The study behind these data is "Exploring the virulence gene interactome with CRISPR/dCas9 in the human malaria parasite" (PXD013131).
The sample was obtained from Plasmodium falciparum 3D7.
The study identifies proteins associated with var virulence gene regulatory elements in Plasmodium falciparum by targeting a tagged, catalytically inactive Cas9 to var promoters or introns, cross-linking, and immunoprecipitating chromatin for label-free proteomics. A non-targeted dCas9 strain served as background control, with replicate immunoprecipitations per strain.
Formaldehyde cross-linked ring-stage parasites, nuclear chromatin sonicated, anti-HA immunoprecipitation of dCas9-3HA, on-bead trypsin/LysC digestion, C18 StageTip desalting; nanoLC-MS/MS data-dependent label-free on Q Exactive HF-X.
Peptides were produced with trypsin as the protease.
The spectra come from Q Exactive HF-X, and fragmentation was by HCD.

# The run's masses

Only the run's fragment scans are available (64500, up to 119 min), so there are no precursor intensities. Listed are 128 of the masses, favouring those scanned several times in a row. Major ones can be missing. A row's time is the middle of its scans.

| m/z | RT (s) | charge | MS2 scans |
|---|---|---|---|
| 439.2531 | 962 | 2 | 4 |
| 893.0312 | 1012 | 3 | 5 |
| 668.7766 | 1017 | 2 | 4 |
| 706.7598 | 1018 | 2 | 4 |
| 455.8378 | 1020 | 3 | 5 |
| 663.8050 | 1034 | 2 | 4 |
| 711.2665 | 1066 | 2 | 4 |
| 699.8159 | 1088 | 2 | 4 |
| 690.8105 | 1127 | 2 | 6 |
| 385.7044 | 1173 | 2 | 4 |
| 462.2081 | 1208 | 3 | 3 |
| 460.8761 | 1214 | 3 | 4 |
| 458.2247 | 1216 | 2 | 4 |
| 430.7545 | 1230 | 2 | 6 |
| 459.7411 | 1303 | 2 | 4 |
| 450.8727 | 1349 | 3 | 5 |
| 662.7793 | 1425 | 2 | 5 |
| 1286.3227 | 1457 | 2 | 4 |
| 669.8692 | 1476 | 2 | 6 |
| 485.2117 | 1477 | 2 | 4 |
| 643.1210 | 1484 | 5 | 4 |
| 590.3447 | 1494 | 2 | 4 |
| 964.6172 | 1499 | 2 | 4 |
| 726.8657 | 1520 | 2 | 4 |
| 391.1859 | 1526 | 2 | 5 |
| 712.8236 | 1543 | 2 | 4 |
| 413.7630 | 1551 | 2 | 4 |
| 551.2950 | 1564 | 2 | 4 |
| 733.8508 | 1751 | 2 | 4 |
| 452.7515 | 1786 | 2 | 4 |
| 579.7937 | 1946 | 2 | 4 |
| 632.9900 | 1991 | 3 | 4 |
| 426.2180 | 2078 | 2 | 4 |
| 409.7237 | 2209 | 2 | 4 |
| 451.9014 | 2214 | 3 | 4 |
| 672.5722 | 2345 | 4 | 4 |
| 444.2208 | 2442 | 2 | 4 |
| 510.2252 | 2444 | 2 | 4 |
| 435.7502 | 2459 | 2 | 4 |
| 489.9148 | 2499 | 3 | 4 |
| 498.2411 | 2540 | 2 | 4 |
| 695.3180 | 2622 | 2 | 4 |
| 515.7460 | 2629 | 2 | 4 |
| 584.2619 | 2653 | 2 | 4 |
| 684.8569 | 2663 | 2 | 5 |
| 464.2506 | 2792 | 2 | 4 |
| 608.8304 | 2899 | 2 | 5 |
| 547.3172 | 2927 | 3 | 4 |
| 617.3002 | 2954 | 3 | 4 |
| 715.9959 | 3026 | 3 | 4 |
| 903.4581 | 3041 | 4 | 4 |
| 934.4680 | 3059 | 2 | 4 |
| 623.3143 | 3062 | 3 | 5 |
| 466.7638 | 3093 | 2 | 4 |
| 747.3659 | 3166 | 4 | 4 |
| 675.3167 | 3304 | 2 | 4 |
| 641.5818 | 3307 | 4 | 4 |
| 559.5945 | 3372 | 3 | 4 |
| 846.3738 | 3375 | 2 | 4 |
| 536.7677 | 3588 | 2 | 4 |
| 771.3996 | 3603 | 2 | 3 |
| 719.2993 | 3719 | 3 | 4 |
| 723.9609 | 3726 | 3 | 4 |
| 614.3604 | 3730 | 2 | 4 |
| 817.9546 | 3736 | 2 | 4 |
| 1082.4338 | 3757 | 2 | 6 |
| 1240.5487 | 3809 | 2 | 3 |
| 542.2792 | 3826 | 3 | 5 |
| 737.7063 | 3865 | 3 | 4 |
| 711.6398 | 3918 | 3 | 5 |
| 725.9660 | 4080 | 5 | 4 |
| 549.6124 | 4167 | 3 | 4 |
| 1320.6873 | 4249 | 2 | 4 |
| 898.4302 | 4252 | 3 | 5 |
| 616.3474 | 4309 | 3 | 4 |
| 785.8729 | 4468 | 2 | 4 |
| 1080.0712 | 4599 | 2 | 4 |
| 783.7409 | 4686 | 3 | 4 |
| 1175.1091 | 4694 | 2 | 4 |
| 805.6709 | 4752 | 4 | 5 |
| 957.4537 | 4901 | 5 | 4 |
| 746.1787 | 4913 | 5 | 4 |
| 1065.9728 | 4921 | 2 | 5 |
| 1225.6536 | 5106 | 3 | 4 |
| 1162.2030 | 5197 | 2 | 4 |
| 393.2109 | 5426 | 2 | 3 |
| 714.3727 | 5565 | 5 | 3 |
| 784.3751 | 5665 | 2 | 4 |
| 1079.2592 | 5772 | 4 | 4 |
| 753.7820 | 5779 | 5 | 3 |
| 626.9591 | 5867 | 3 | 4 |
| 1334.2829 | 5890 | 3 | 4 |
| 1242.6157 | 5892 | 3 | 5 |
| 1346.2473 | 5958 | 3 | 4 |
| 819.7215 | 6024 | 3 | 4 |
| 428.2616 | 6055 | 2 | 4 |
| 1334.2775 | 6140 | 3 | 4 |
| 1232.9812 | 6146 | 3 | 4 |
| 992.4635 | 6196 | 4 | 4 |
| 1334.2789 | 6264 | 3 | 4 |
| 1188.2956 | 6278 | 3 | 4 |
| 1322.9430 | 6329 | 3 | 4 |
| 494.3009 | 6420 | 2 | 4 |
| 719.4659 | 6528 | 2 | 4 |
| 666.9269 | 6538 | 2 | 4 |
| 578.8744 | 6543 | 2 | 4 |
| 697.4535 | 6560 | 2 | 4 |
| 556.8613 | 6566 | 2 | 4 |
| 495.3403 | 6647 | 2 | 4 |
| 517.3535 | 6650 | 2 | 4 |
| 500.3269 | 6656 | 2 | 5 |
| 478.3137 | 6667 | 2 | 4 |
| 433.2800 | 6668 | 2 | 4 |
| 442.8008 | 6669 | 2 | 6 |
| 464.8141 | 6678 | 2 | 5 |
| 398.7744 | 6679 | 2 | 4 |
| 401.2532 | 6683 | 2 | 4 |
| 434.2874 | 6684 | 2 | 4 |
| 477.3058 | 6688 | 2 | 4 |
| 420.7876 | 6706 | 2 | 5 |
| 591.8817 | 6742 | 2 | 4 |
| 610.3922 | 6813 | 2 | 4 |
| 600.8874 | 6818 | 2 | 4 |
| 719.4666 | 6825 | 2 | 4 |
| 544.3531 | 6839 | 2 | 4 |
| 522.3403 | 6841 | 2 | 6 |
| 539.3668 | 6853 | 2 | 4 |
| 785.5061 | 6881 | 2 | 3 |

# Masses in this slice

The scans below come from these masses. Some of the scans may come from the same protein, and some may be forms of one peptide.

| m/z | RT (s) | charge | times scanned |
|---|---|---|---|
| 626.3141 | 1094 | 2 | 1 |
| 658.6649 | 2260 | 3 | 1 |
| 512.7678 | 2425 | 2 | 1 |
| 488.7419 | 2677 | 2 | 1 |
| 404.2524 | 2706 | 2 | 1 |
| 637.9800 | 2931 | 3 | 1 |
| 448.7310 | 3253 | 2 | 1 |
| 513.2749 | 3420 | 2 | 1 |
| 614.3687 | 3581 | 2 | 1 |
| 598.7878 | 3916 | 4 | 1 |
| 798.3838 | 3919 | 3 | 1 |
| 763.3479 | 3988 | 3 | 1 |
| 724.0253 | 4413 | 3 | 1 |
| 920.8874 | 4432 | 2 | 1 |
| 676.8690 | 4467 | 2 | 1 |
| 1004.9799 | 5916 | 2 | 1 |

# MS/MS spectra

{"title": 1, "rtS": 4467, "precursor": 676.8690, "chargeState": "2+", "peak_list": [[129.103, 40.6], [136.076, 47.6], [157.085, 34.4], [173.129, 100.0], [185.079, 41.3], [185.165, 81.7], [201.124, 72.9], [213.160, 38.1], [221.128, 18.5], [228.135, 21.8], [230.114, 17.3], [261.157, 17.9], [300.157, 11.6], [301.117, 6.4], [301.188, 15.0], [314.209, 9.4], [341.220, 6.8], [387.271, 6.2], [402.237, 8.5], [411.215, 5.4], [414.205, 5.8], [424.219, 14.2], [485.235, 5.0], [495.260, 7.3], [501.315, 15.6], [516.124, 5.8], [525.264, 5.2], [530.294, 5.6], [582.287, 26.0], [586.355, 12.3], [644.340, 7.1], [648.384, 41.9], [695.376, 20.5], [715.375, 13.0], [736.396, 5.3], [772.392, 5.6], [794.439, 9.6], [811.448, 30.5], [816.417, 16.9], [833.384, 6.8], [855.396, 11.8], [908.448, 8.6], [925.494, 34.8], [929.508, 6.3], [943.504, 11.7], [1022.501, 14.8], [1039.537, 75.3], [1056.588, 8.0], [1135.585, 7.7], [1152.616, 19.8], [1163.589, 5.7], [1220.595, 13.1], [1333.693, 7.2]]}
Best match: SLINNYFNIVR
Assignment confidence: 0.99
Competing matches: -
Assignments:
Imm-Y 136.08
a2 173.13
IV-CO internal 185.17
b2 201.12
IV internal 213.16
IN internal 228.14
b3 314.21
LIN internal 341.22
y3 387.27
y4 501.32
b5-NH3 525.26
y5 648.38
y6 811.45
y7 925.49
y8-NH3 1022.50
y8 1039.54
y9-NH3 1135.59
y9 1152.62

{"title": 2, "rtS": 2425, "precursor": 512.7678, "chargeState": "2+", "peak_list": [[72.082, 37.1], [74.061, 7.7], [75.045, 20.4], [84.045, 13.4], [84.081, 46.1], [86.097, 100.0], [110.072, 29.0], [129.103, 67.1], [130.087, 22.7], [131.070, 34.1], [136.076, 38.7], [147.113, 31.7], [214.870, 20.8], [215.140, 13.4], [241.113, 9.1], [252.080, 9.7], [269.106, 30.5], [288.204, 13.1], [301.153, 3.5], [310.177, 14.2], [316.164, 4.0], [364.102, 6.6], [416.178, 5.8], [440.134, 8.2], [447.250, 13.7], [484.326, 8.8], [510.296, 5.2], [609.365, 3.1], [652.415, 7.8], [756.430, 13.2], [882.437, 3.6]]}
Best match: MHFVSIYK
Assignment confidence: 0.99
Competing matches: -
Assignments:
Imm-V 72.08
Imm-K-NH3 84.08
Imm-L/I 86.10
Imm-H 110.07
y1-H2O 129.10
y1-NH3 130.09
Imm-Y 136.08
y1 147.11
a2 241.11
b2 269.11
y2 310.18
b3 416.18
y7^2 447.25
y4 510.30
y5 609.37
y6 756.43

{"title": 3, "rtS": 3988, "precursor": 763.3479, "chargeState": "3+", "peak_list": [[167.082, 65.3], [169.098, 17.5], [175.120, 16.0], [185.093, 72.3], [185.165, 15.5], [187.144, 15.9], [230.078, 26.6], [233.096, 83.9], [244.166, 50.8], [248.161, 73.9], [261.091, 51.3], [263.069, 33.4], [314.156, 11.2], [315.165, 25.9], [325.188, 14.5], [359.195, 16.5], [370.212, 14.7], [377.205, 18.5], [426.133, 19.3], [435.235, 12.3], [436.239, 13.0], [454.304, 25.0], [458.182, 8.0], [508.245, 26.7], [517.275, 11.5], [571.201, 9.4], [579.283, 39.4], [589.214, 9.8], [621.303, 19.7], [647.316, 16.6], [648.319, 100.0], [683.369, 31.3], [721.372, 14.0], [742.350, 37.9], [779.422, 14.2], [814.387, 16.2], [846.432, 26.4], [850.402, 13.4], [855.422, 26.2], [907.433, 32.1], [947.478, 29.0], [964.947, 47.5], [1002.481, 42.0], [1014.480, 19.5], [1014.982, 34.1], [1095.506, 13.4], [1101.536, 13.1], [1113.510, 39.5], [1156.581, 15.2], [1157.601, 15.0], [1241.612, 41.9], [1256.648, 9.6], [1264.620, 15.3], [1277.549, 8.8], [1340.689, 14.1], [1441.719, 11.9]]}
Best match: EMVDNEETVKEELYAMETK
Assignment confidence: 0.99
Competing matches: -
Assignments:
DN internal 230.08
a2 233.10
y2 248.16
b2 261.09
y3-H2O 359.20
y3 377.21
y4 508.25
y5 579.28
y12^2 721.37
y6 742.35
y15^2 907.43
y16^2 964.95
y17^2 1014.48
y17^2 13C 1014.98
y9-H2O 1095.51
y9 1113.51
y10 1241.61
y11 1340.69
y12 1441.72

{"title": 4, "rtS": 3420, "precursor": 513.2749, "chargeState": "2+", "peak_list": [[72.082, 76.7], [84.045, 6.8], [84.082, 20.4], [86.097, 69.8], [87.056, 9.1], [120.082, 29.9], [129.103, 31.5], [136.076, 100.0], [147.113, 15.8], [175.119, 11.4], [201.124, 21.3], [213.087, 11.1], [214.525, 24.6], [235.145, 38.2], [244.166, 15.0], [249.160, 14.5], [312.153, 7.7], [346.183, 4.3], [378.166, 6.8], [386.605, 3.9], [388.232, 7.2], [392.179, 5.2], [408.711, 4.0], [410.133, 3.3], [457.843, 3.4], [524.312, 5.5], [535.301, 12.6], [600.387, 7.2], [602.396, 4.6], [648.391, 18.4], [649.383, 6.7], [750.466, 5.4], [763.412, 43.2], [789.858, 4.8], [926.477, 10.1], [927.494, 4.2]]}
Best match: VYDLFVNR
Assignment confidence: 0.99
Competing matches: -
Assignments:
Imm-V 72.08
Imm-L/I 86.10
Imm-N 87.06
Imm-F 120.08
Imm-Y 136.08
y1 175.12
a2 235.15
b3 378.17
y3 388.23
y4 535.30
y5 648.39
y6 763.41
y7 926.48

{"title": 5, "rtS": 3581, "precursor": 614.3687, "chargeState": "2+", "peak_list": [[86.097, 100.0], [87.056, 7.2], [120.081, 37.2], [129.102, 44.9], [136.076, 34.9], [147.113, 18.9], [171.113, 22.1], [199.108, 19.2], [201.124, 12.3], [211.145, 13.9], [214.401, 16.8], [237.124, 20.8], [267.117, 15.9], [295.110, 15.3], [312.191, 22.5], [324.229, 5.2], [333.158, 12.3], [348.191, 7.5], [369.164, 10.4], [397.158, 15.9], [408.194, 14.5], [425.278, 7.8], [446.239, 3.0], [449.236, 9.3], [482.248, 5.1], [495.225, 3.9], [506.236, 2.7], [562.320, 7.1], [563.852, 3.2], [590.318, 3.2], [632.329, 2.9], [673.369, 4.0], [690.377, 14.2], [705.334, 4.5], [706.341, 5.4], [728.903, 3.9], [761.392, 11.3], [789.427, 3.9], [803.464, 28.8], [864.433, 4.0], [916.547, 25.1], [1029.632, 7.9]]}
Best match: TPIIIQLTNSK
Assignment confidence: 0.99
Competing matches: -
Assignments:
Imm-L/I 86.10
Imm-N 87.06
y1-H2O 129.10
y1 147.11
a2 171.11
b2 199.11
PI internal 211.15
b3 312.19
PII internal 324.23
y3 348.19
b4 425.28
y4 449.24
y5 562.32
y10^2 563.85
y6 690.38
y7 803.46
y8 916.55
y9 1029.63

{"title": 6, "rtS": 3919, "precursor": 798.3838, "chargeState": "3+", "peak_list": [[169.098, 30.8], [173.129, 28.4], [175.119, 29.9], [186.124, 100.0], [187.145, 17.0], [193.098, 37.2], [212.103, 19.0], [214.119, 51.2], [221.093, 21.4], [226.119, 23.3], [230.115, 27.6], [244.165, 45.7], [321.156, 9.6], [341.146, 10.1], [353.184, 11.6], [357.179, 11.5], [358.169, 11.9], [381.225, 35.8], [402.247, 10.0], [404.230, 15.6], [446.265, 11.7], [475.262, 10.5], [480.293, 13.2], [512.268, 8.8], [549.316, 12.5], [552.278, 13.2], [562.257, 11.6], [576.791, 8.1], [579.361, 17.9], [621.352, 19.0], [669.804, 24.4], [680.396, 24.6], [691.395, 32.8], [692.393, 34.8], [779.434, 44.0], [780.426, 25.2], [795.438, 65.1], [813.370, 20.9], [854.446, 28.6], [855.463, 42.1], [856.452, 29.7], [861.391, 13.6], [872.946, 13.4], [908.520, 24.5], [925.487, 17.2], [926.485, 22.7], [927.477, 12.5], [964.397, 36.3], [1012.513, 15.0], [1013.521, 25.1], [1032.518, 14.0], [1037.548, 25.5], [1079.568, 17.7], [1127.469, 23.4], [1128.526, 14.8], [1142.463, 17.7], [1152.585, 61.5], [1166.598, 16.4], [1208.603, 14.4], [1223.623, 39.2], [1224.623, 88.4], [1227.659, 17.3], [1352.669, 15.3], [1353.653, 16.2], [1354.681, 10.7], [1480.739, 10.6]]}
Best match: NVYDKDNDYIDELDTVVHPK via the M+1 peak
Assignment confidence: 0.99
Competing matches: -
Assignments:
a2 186.12
b2 214.12
y2 244.17
KDN internal 358.17
y3 381.23
y4 480.29
y10^2 576.79
y5 579.36
y6 680.40
y7 795.44
y8 908.52
b8 964.40
y9 1037.55
b9 1127.47
y10 1152.59

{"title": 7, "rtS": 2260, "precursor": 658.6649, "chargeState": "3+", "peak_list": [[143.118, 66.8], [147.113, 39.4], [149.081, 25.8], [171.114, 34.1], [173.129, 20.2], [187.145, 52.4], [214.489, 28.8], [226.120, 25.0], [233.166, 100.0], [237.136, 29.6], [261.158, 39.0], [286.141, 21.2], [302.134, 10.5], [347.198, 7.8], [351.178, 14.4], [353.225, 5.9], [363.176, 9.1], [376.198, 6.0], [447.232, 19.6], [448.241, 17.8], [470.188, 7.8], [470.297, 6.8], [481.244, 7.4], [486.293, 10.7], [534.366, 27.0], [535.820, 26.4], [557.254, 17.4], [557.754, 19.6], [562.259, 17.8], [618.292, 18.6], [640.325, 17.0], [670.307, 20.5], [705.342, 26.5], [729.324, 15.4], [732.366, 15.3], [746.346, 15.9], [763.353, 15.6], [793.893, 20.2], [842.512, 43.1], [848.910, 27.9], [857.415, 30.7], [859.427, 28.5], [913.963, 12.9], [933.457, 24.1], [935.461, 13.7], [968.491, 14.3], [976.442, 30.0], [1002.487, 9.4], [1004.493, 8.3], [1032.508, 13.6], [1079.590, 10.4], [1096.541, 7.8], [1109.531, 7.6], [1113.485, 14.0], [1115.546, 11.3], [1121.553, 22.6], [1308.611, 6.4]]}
Best match: FLQNNDRNILQNNENK
Assignment confidence: 0.99
Competing matches: -
Assignments:
y1 147.11
a2 233.17
b2 261.16
y5 618.29
y6-NH3 729.32
y6 746.35
b14-NH3^2 848.91
b14^2 857.42
y7 859.43
y15^2 913.96
b8 1002.49
b9 1115.55

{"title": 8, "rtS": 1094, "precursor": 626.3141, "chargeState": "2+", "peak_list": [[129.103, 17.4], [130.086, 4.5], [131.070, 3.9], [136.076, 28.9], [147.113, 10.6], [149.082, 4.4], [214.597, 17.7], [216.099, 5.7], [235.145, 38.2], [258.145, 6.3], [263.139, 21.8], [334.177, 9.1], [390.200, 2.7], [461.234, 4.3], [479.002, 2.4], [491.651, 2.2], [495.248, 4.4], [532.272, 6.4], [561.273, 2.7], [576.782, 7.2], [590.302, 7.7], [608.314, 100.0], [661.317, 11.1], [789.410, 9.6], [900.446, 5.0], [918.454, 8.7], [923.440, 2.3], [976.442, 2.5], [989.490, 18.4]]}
Best match: VYAEKEAANEK
Assignment confidence: 0.99
Competing matches: -
Assignments:
y1-H2O 129.10
y1-NH3 130.09
Imm-Y 136.08
y1 147.11
a2 235.15
y2-H2O 258.15
b2 263.14
b3 334.18
y3 390.20
y4 461.23
y9^2 495.25
y5 532.27
y10^2 576.78
y6 661.32
y7 789.41
y8-H2O 900.45
y8 918.45
y9 989.49

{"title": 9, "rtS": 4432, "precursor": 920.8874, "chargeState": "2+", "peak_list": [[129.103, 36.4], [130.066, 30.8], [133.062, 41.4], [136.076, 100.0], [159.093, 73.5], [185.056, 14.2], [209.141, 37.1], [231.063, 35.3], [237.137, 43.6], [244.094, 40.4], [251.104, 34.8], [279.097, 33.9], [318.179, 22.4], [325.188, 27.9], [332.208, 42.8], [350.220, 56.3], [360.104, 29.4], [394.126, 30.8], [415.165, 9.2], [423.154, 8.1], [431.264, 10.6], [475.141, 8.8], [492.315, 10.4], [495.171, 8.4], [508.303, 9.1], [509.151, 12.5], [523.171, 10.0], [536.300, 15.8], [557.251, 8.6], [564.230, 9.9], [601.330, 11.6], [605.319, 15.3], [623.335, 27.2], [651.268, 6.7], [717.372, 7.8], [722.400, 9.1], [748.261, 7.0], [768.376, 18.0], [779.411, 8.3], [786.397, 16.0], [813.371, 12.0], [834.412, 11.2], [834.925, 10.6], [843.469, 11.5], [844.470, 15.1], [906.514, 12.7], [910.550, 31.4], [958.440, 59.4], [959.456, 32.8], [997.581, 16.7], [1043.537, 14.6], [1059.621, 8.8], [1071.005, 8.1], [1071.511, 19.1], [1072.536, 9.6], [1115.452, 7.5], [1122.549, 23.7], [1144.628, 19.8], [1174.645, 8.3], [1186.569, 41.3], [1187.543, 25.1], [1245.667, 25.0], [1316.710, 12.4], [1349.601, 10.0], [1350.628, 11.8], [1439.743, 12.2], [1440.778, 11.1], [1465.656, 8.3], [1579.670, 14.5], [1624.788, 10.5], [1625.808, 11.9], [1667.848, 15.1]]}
Best match: HVIWSYGDIDYDDEN
Assignment confidence: 0.99
Competing matches: -
Assignments:
y1 133.06
Imm-Y 136.08
Imm-W 159.09
a2 209.14
DD internal 231.06
b2 237.14
y2-H2O 244.09
SY internal 251.10
DY internal 279.10
b3-H2O 332.21
b3 350.22
y3-NH3 360.10
DYD internal 394.13
SYGD internal 423.15
a4 508.30
DYDD internal 509.15
YDDE internal 523.17
b4 536.30
b5-H2O 605.32
b5 623.34
b6-H2O 768.38
b6 786.40
b8 958.44
a9 1043.54
b9 1071.51
b10 1186.57
b11 1349.60
b13 1579.67

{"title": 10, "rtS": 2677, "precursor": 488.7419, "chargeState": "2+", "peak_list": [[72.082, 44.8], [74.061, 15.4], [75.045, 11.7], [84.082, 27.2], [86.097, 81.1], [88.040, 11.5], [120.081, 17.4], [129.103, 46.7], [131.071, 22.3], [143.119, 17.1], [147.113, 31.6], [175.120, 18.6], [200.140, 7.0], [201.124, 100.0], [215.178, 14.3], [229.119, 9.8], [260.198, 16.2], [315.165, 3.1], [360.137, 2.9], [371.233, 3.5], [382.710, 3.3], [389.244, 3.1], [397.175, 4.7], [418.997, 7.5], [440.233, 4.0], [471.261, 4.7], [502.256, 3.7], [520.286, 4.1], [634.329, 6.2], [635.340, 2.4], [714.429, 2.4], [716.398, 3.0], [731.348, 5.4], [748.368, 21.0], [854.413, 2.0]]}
Best match: DLNNMELK
Assignment confidence: 0.99
Competing matches: -
Assignments:
Imm-K-NH3 84.08
Imm-L/I 86.10
a1 88.04
y1-H2O 129.10
y1 147.11
a2 201.12
b2 229.12
y2 260.20
a3 315.17
NNM internal 360.14
y3-H2O 371.23
y3 389.24
y4 520.29
y5 634.33
y6-NH3 731.35
y6 748.37

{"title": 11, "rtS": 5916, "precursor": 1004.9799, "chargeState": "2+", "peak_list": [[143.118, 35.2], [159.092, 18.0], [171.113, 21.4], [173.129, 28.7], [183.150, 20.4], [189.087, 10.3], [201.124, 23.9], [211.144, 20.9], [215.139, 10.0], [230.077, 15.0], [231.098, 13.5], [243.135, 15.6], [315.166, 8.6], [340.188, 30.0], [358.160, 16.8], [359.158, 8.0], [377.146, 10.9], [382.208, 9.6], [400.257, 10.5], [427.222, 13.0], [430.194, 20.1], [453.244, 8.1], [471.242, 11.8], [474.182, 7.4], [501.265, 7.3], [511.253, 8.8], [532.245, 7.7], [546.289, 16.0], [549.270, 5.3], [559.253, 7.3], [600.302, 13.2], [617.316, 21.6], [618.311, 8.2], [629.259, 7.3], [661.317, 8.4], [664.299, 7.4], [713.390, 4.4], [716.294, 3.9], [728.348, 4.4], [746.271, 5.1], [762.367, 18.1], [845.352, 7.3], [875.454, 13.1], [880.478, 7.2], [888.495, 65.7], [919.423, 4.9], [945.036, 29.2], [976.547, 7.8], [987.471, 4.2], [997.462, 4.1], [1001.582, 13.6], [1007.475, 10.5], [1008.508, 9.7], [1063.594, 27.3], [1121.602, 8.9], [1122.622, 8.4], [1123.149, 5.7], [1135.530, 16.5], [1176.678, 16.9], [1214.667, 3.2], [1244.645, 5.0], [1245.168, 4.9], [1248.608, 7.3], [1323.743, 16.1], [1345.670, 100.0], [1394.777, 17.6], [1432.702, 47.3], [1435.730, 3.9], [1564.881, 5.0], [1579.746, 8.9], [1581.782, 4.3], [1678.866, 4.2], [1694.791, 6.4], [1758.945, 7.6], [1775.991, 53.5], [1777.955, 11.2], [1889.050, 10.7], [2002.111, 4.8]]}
Best match: SLNDFSPLEMLTDEEIR
Assignment confidence: 0.99
Competing matches: -
Assignments:
a2 173.13
b2 201.12
b3 315.17
PLE internal 340.19
NDF internal 377.15
SPLE internal 427.22
b4 430.19
y4 546.29
b5-H2O 559.25
y5 661.32
b6 664.30
y6 762.37
y7 875.45
y9 1135.53
y10 1248.61
y11 1345.67
y12 1432.70
y14 1694.79

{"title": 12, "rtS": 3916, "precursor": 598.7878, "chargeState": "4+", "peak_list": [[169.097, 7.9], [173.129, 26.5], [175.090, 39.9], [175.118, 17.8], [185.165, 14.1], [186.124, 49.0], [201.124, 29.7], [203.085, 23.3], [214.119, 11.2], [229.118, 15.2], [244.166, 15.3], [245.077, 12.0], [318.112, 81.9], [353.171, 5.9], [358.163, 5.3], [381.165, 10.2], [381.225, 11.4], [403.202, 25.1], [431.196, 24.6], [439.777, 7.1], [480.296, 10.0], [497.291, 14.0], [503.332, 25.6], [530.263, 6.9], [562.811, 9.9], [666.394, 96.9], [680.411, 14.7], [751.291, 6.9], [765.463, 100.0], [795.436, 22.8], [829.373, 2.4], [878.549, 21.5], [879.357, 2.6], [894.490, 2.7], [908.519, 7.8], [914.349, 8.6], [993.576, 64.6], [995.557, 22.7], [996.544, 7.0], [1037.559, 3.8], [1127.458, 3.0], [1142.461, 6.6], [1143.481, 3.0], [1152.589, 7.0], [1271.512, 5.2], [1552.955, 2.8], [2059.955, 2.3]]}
Best match: NVYDKDNDYIDELDTVVHPK
Assignment confidence: 0.99
Competing matches: -
Assignments:
a2 186.12
b2 214.12
y2 244.17
y3 381.23
y4 480.30
y6 680.41
y7 795.44
y8 908.52
y9 1037.56
b9 1127.46
y10 1152.59

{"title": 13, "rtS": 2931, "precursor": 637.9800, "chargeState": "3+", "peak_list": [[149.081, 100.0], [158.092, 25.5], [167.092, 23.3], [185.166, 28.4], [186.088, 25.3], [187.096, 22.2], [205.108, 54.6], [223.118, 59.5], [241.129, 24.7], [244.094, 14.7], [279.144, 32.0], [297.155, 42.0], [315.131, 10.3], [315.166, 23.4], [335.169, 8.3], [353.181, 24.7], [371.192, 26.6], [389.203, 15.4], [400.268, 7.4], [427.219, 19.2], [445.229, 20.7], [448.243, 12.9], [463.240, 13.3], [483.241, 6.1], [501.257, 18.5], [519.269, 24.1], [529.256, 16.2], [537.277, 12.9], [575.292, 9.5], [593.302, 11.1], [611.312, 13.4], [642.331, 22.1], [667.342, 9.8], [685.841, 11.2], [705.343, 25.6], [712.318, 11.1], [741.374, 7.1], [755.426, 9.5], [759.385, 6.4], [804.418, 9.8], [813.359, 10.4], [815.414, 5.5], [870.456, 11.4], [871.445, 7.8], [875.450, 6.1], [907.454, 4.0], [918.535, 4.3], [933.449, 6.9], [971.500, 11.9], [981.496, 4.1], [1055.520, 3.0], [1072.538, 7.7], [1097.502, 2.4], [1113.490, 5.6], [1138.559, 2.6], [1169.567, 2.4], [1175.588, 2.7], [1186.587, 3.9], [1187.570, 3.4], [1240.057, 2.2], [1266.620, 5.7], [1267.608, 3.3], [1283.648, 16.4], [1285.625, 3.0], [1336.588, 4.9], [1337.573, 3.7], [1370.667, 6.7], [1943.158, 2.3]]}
Best match: NAENISPNTTDLIMNHK
Assignment confidence: 0.99
Competing matches: -
Assignments:
a2 158.09
b2 186.09
NIS-H2O internal 297.16
b3 315.13
NIS internal 315.17
y7-NH3^2 427.22
y4 529.26
y5 642.33
y12^2 685.84
y6 755.43
y7 870.46
y8 971.50
y9-NH3 1055.52
y9 1072.54
y10-NH3 1169.57
y10 1186.59
y11-NH3 1266.62
y11 1283.65
y12 1370.67

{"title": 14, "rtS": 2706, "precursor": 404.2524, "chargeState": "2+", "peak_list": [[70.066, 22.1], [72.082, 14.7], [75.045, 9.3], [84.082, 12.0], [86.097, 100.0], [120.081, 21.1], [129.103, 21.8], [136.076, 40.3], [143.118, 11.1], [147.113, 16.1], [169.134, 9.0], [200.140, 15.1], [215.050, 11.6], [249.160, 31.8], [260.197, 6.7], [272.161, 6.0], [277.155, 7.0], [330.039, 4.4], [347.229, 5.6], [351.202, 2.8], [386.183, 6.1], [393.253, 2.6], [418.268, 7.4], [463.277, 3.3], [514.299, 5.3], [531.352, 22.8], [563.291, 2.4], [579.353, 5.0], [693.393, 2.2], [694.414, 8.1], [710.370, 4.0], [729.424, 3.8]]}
Best match: LYLASIK
Assignment confidence: 0.95
Competing matches: -
Assignments:
Imm-K-NH3 84.08
Imm-L/I 86.10
y1-H2O 129.10
Imm-Y 136.08
y1 147.11
a2 249.16
y2 260.20
LAS internal 272.16
b2 277.16
y3 347.23
y4 418.27
y5 531.35
y6 694.41

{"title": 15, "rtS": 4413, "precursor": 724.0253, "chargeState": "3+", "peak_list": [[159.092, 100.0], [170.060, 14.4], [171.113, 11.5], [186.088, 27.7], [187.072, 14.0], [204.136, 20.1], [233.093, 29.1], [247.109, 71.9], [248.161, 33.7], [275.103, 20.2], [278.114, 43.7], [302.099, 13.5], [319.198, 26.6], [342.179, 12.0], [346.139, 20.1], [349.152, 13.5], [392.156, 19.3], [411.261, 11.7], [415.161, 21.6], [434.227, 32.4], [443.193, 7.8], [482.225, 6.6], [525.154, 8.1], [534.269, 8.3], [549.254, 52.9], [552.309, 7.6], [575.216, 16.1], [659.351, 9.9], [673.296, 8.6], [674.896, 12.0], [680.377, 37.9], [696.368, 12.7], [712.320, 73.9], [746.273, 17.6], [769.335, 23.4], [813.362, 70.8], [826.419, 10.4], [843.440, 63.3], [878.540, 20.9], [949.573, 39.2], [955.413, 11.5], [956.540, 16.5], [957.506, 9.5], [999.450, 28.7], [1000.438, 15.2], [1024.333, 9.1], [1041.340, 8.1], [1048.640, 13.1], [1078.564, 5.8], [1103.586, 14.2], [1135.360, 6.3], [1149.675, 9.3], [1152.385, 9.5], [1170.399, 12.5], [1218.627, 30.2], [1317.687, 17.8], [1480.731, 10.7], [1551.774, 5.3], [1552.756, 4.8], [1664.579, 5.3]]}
Best match: YNNLNAYVDFIYGANKYK
Assignment confidence: 0.99
Competing matches: -
Assignments:
b2 278.11
NNL internal 342.18
NAY internal 349.15
b3 392.16
y4 552.31
y11^2 659.35
b6-NH3 673.30
y6 680.38
y7-NH3 826.42
y7 843.44
y9 1103.59
y10 1218.63
y11 1317.69
y12 1480.73
y13 1551.77

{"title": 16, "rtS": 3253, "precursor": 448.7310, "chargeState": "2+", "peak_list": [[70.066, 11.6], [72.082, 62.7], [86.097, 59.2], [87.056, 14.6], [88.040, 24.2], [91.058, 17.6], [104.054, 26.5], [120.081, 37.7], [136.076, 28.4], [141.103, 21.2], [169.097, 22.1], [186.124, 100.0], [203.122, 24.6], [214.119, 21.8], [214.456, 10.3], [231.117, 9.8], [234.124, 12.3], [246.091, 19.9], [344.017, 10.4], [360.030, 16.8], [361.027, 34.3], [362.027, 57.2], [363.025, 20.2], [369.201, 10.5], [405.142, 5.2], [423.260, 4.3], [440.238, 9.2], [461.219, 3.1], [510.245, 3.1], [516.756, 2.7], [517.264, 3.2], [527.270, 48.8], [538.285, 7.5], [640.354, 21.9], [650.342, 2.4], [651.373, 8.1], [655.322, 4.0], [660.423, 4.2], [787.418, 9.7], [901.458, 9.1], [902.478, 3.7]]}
Best match: NMIDYLK
Assignment confidence: 0.85
Competing matches: -
Assignments:
Imm-L/I 86.10
a1 87.06
Imm-D 88.04
Imm-M 104.05
Imm-Y 136.08
b2 246.09
y3 423.26
y4 538.29
y5 651.37
Likely also present: NVVMNFLSAHGR [z=3] - b2 214.12, y3 369.20, y4 440.24, y5 527.27, y6 640.35, y7 787.42, y8 901.46

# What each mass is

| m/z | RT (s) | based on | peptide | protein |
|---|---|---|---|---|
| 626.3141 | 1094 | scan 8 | VYAEKEAANEK | Tudor staphylococcal nuclease (Q8II01) |
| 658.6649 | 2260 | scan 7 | FLQNNDRNILQNNENK | EF-hand calcium-binding domain-containing protein, putative (Q8IJF4) |
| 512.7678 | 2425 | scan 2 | MHFVSIYK | Tudor staphylococcal nuclease (Q8II01) |
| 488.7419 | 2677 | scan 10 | DLNNMELK | Tudor staphylococcal nuclease (Q8II01) |
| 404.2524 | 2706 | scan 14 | LYLASIK | Tudor staphylococcal nuclease (Q8II01) |
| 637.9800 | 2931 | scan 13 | NAENISPNTTDLIMNHK | carbamoyl-phosphate synthase (ammonia) (Q8IEN3) |
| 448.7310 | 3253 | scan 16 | NMIDYLK | EF-hand calcium-binding domain-containing protein, putative (Q8IJF4) |
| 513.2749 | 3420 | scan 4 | VYDLFVNR | Tudor staphylococcal nuclease (Q8II01) |
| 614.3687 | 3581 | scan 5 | TPIIIQLTNSK | dyn |
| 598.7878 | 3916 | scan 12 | NVYDKDNDYIDELDTVVHPK | dyn |
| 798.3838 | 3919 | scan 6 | NVYDKDNDYIDELDTVVHPK via the M+1 peak | dyn |
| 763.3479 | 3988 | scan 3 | EMVDNEETVKEELYAMETK | Tudor staphylococcal nuclease (Q8II01) |
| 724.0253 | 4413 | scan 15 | YNNLNAYVDFIYGANKYK | Tudor staphylococcal nuclease (Q8II01) |
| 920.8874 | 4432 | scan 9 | HVIWSYGDIDYDDEN | Tudor staphylococcal nuclease (Q8II01) |
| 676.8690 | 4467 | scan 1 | SLINNYFNIVR | dyn |
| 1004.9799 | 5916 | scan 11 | SLNDFSPLEMLTDEEIR | dyn |

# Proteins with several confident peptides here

- Scans 1, 5, 6, 11 and 12: 4 peptides of Dynamin homologue (dyn, Q6KF55). These scans cover residues 62-72, 381-397, 510-529 and 624-634 of its 709 residues.
- Scans 2, 3, 4, 8, 9, 10, 14 and 15: 8 peptides of Tudor staphylococcal nuclease (PF3D7_1136300, Q8II01). These scans cover residues 162-169, 186-196, 299-317, 432-438, 497-504, 682-699, 725-732 and 1084-1098 of its 1098 residues.
- Scans 7 and 16: 2 peptides of EF-hand calcium-binding domain-containing protein, putative (PF3D7_1025000, Q8IJF4). These scans cover residues 769-775 and 853-868 of its 980 residues.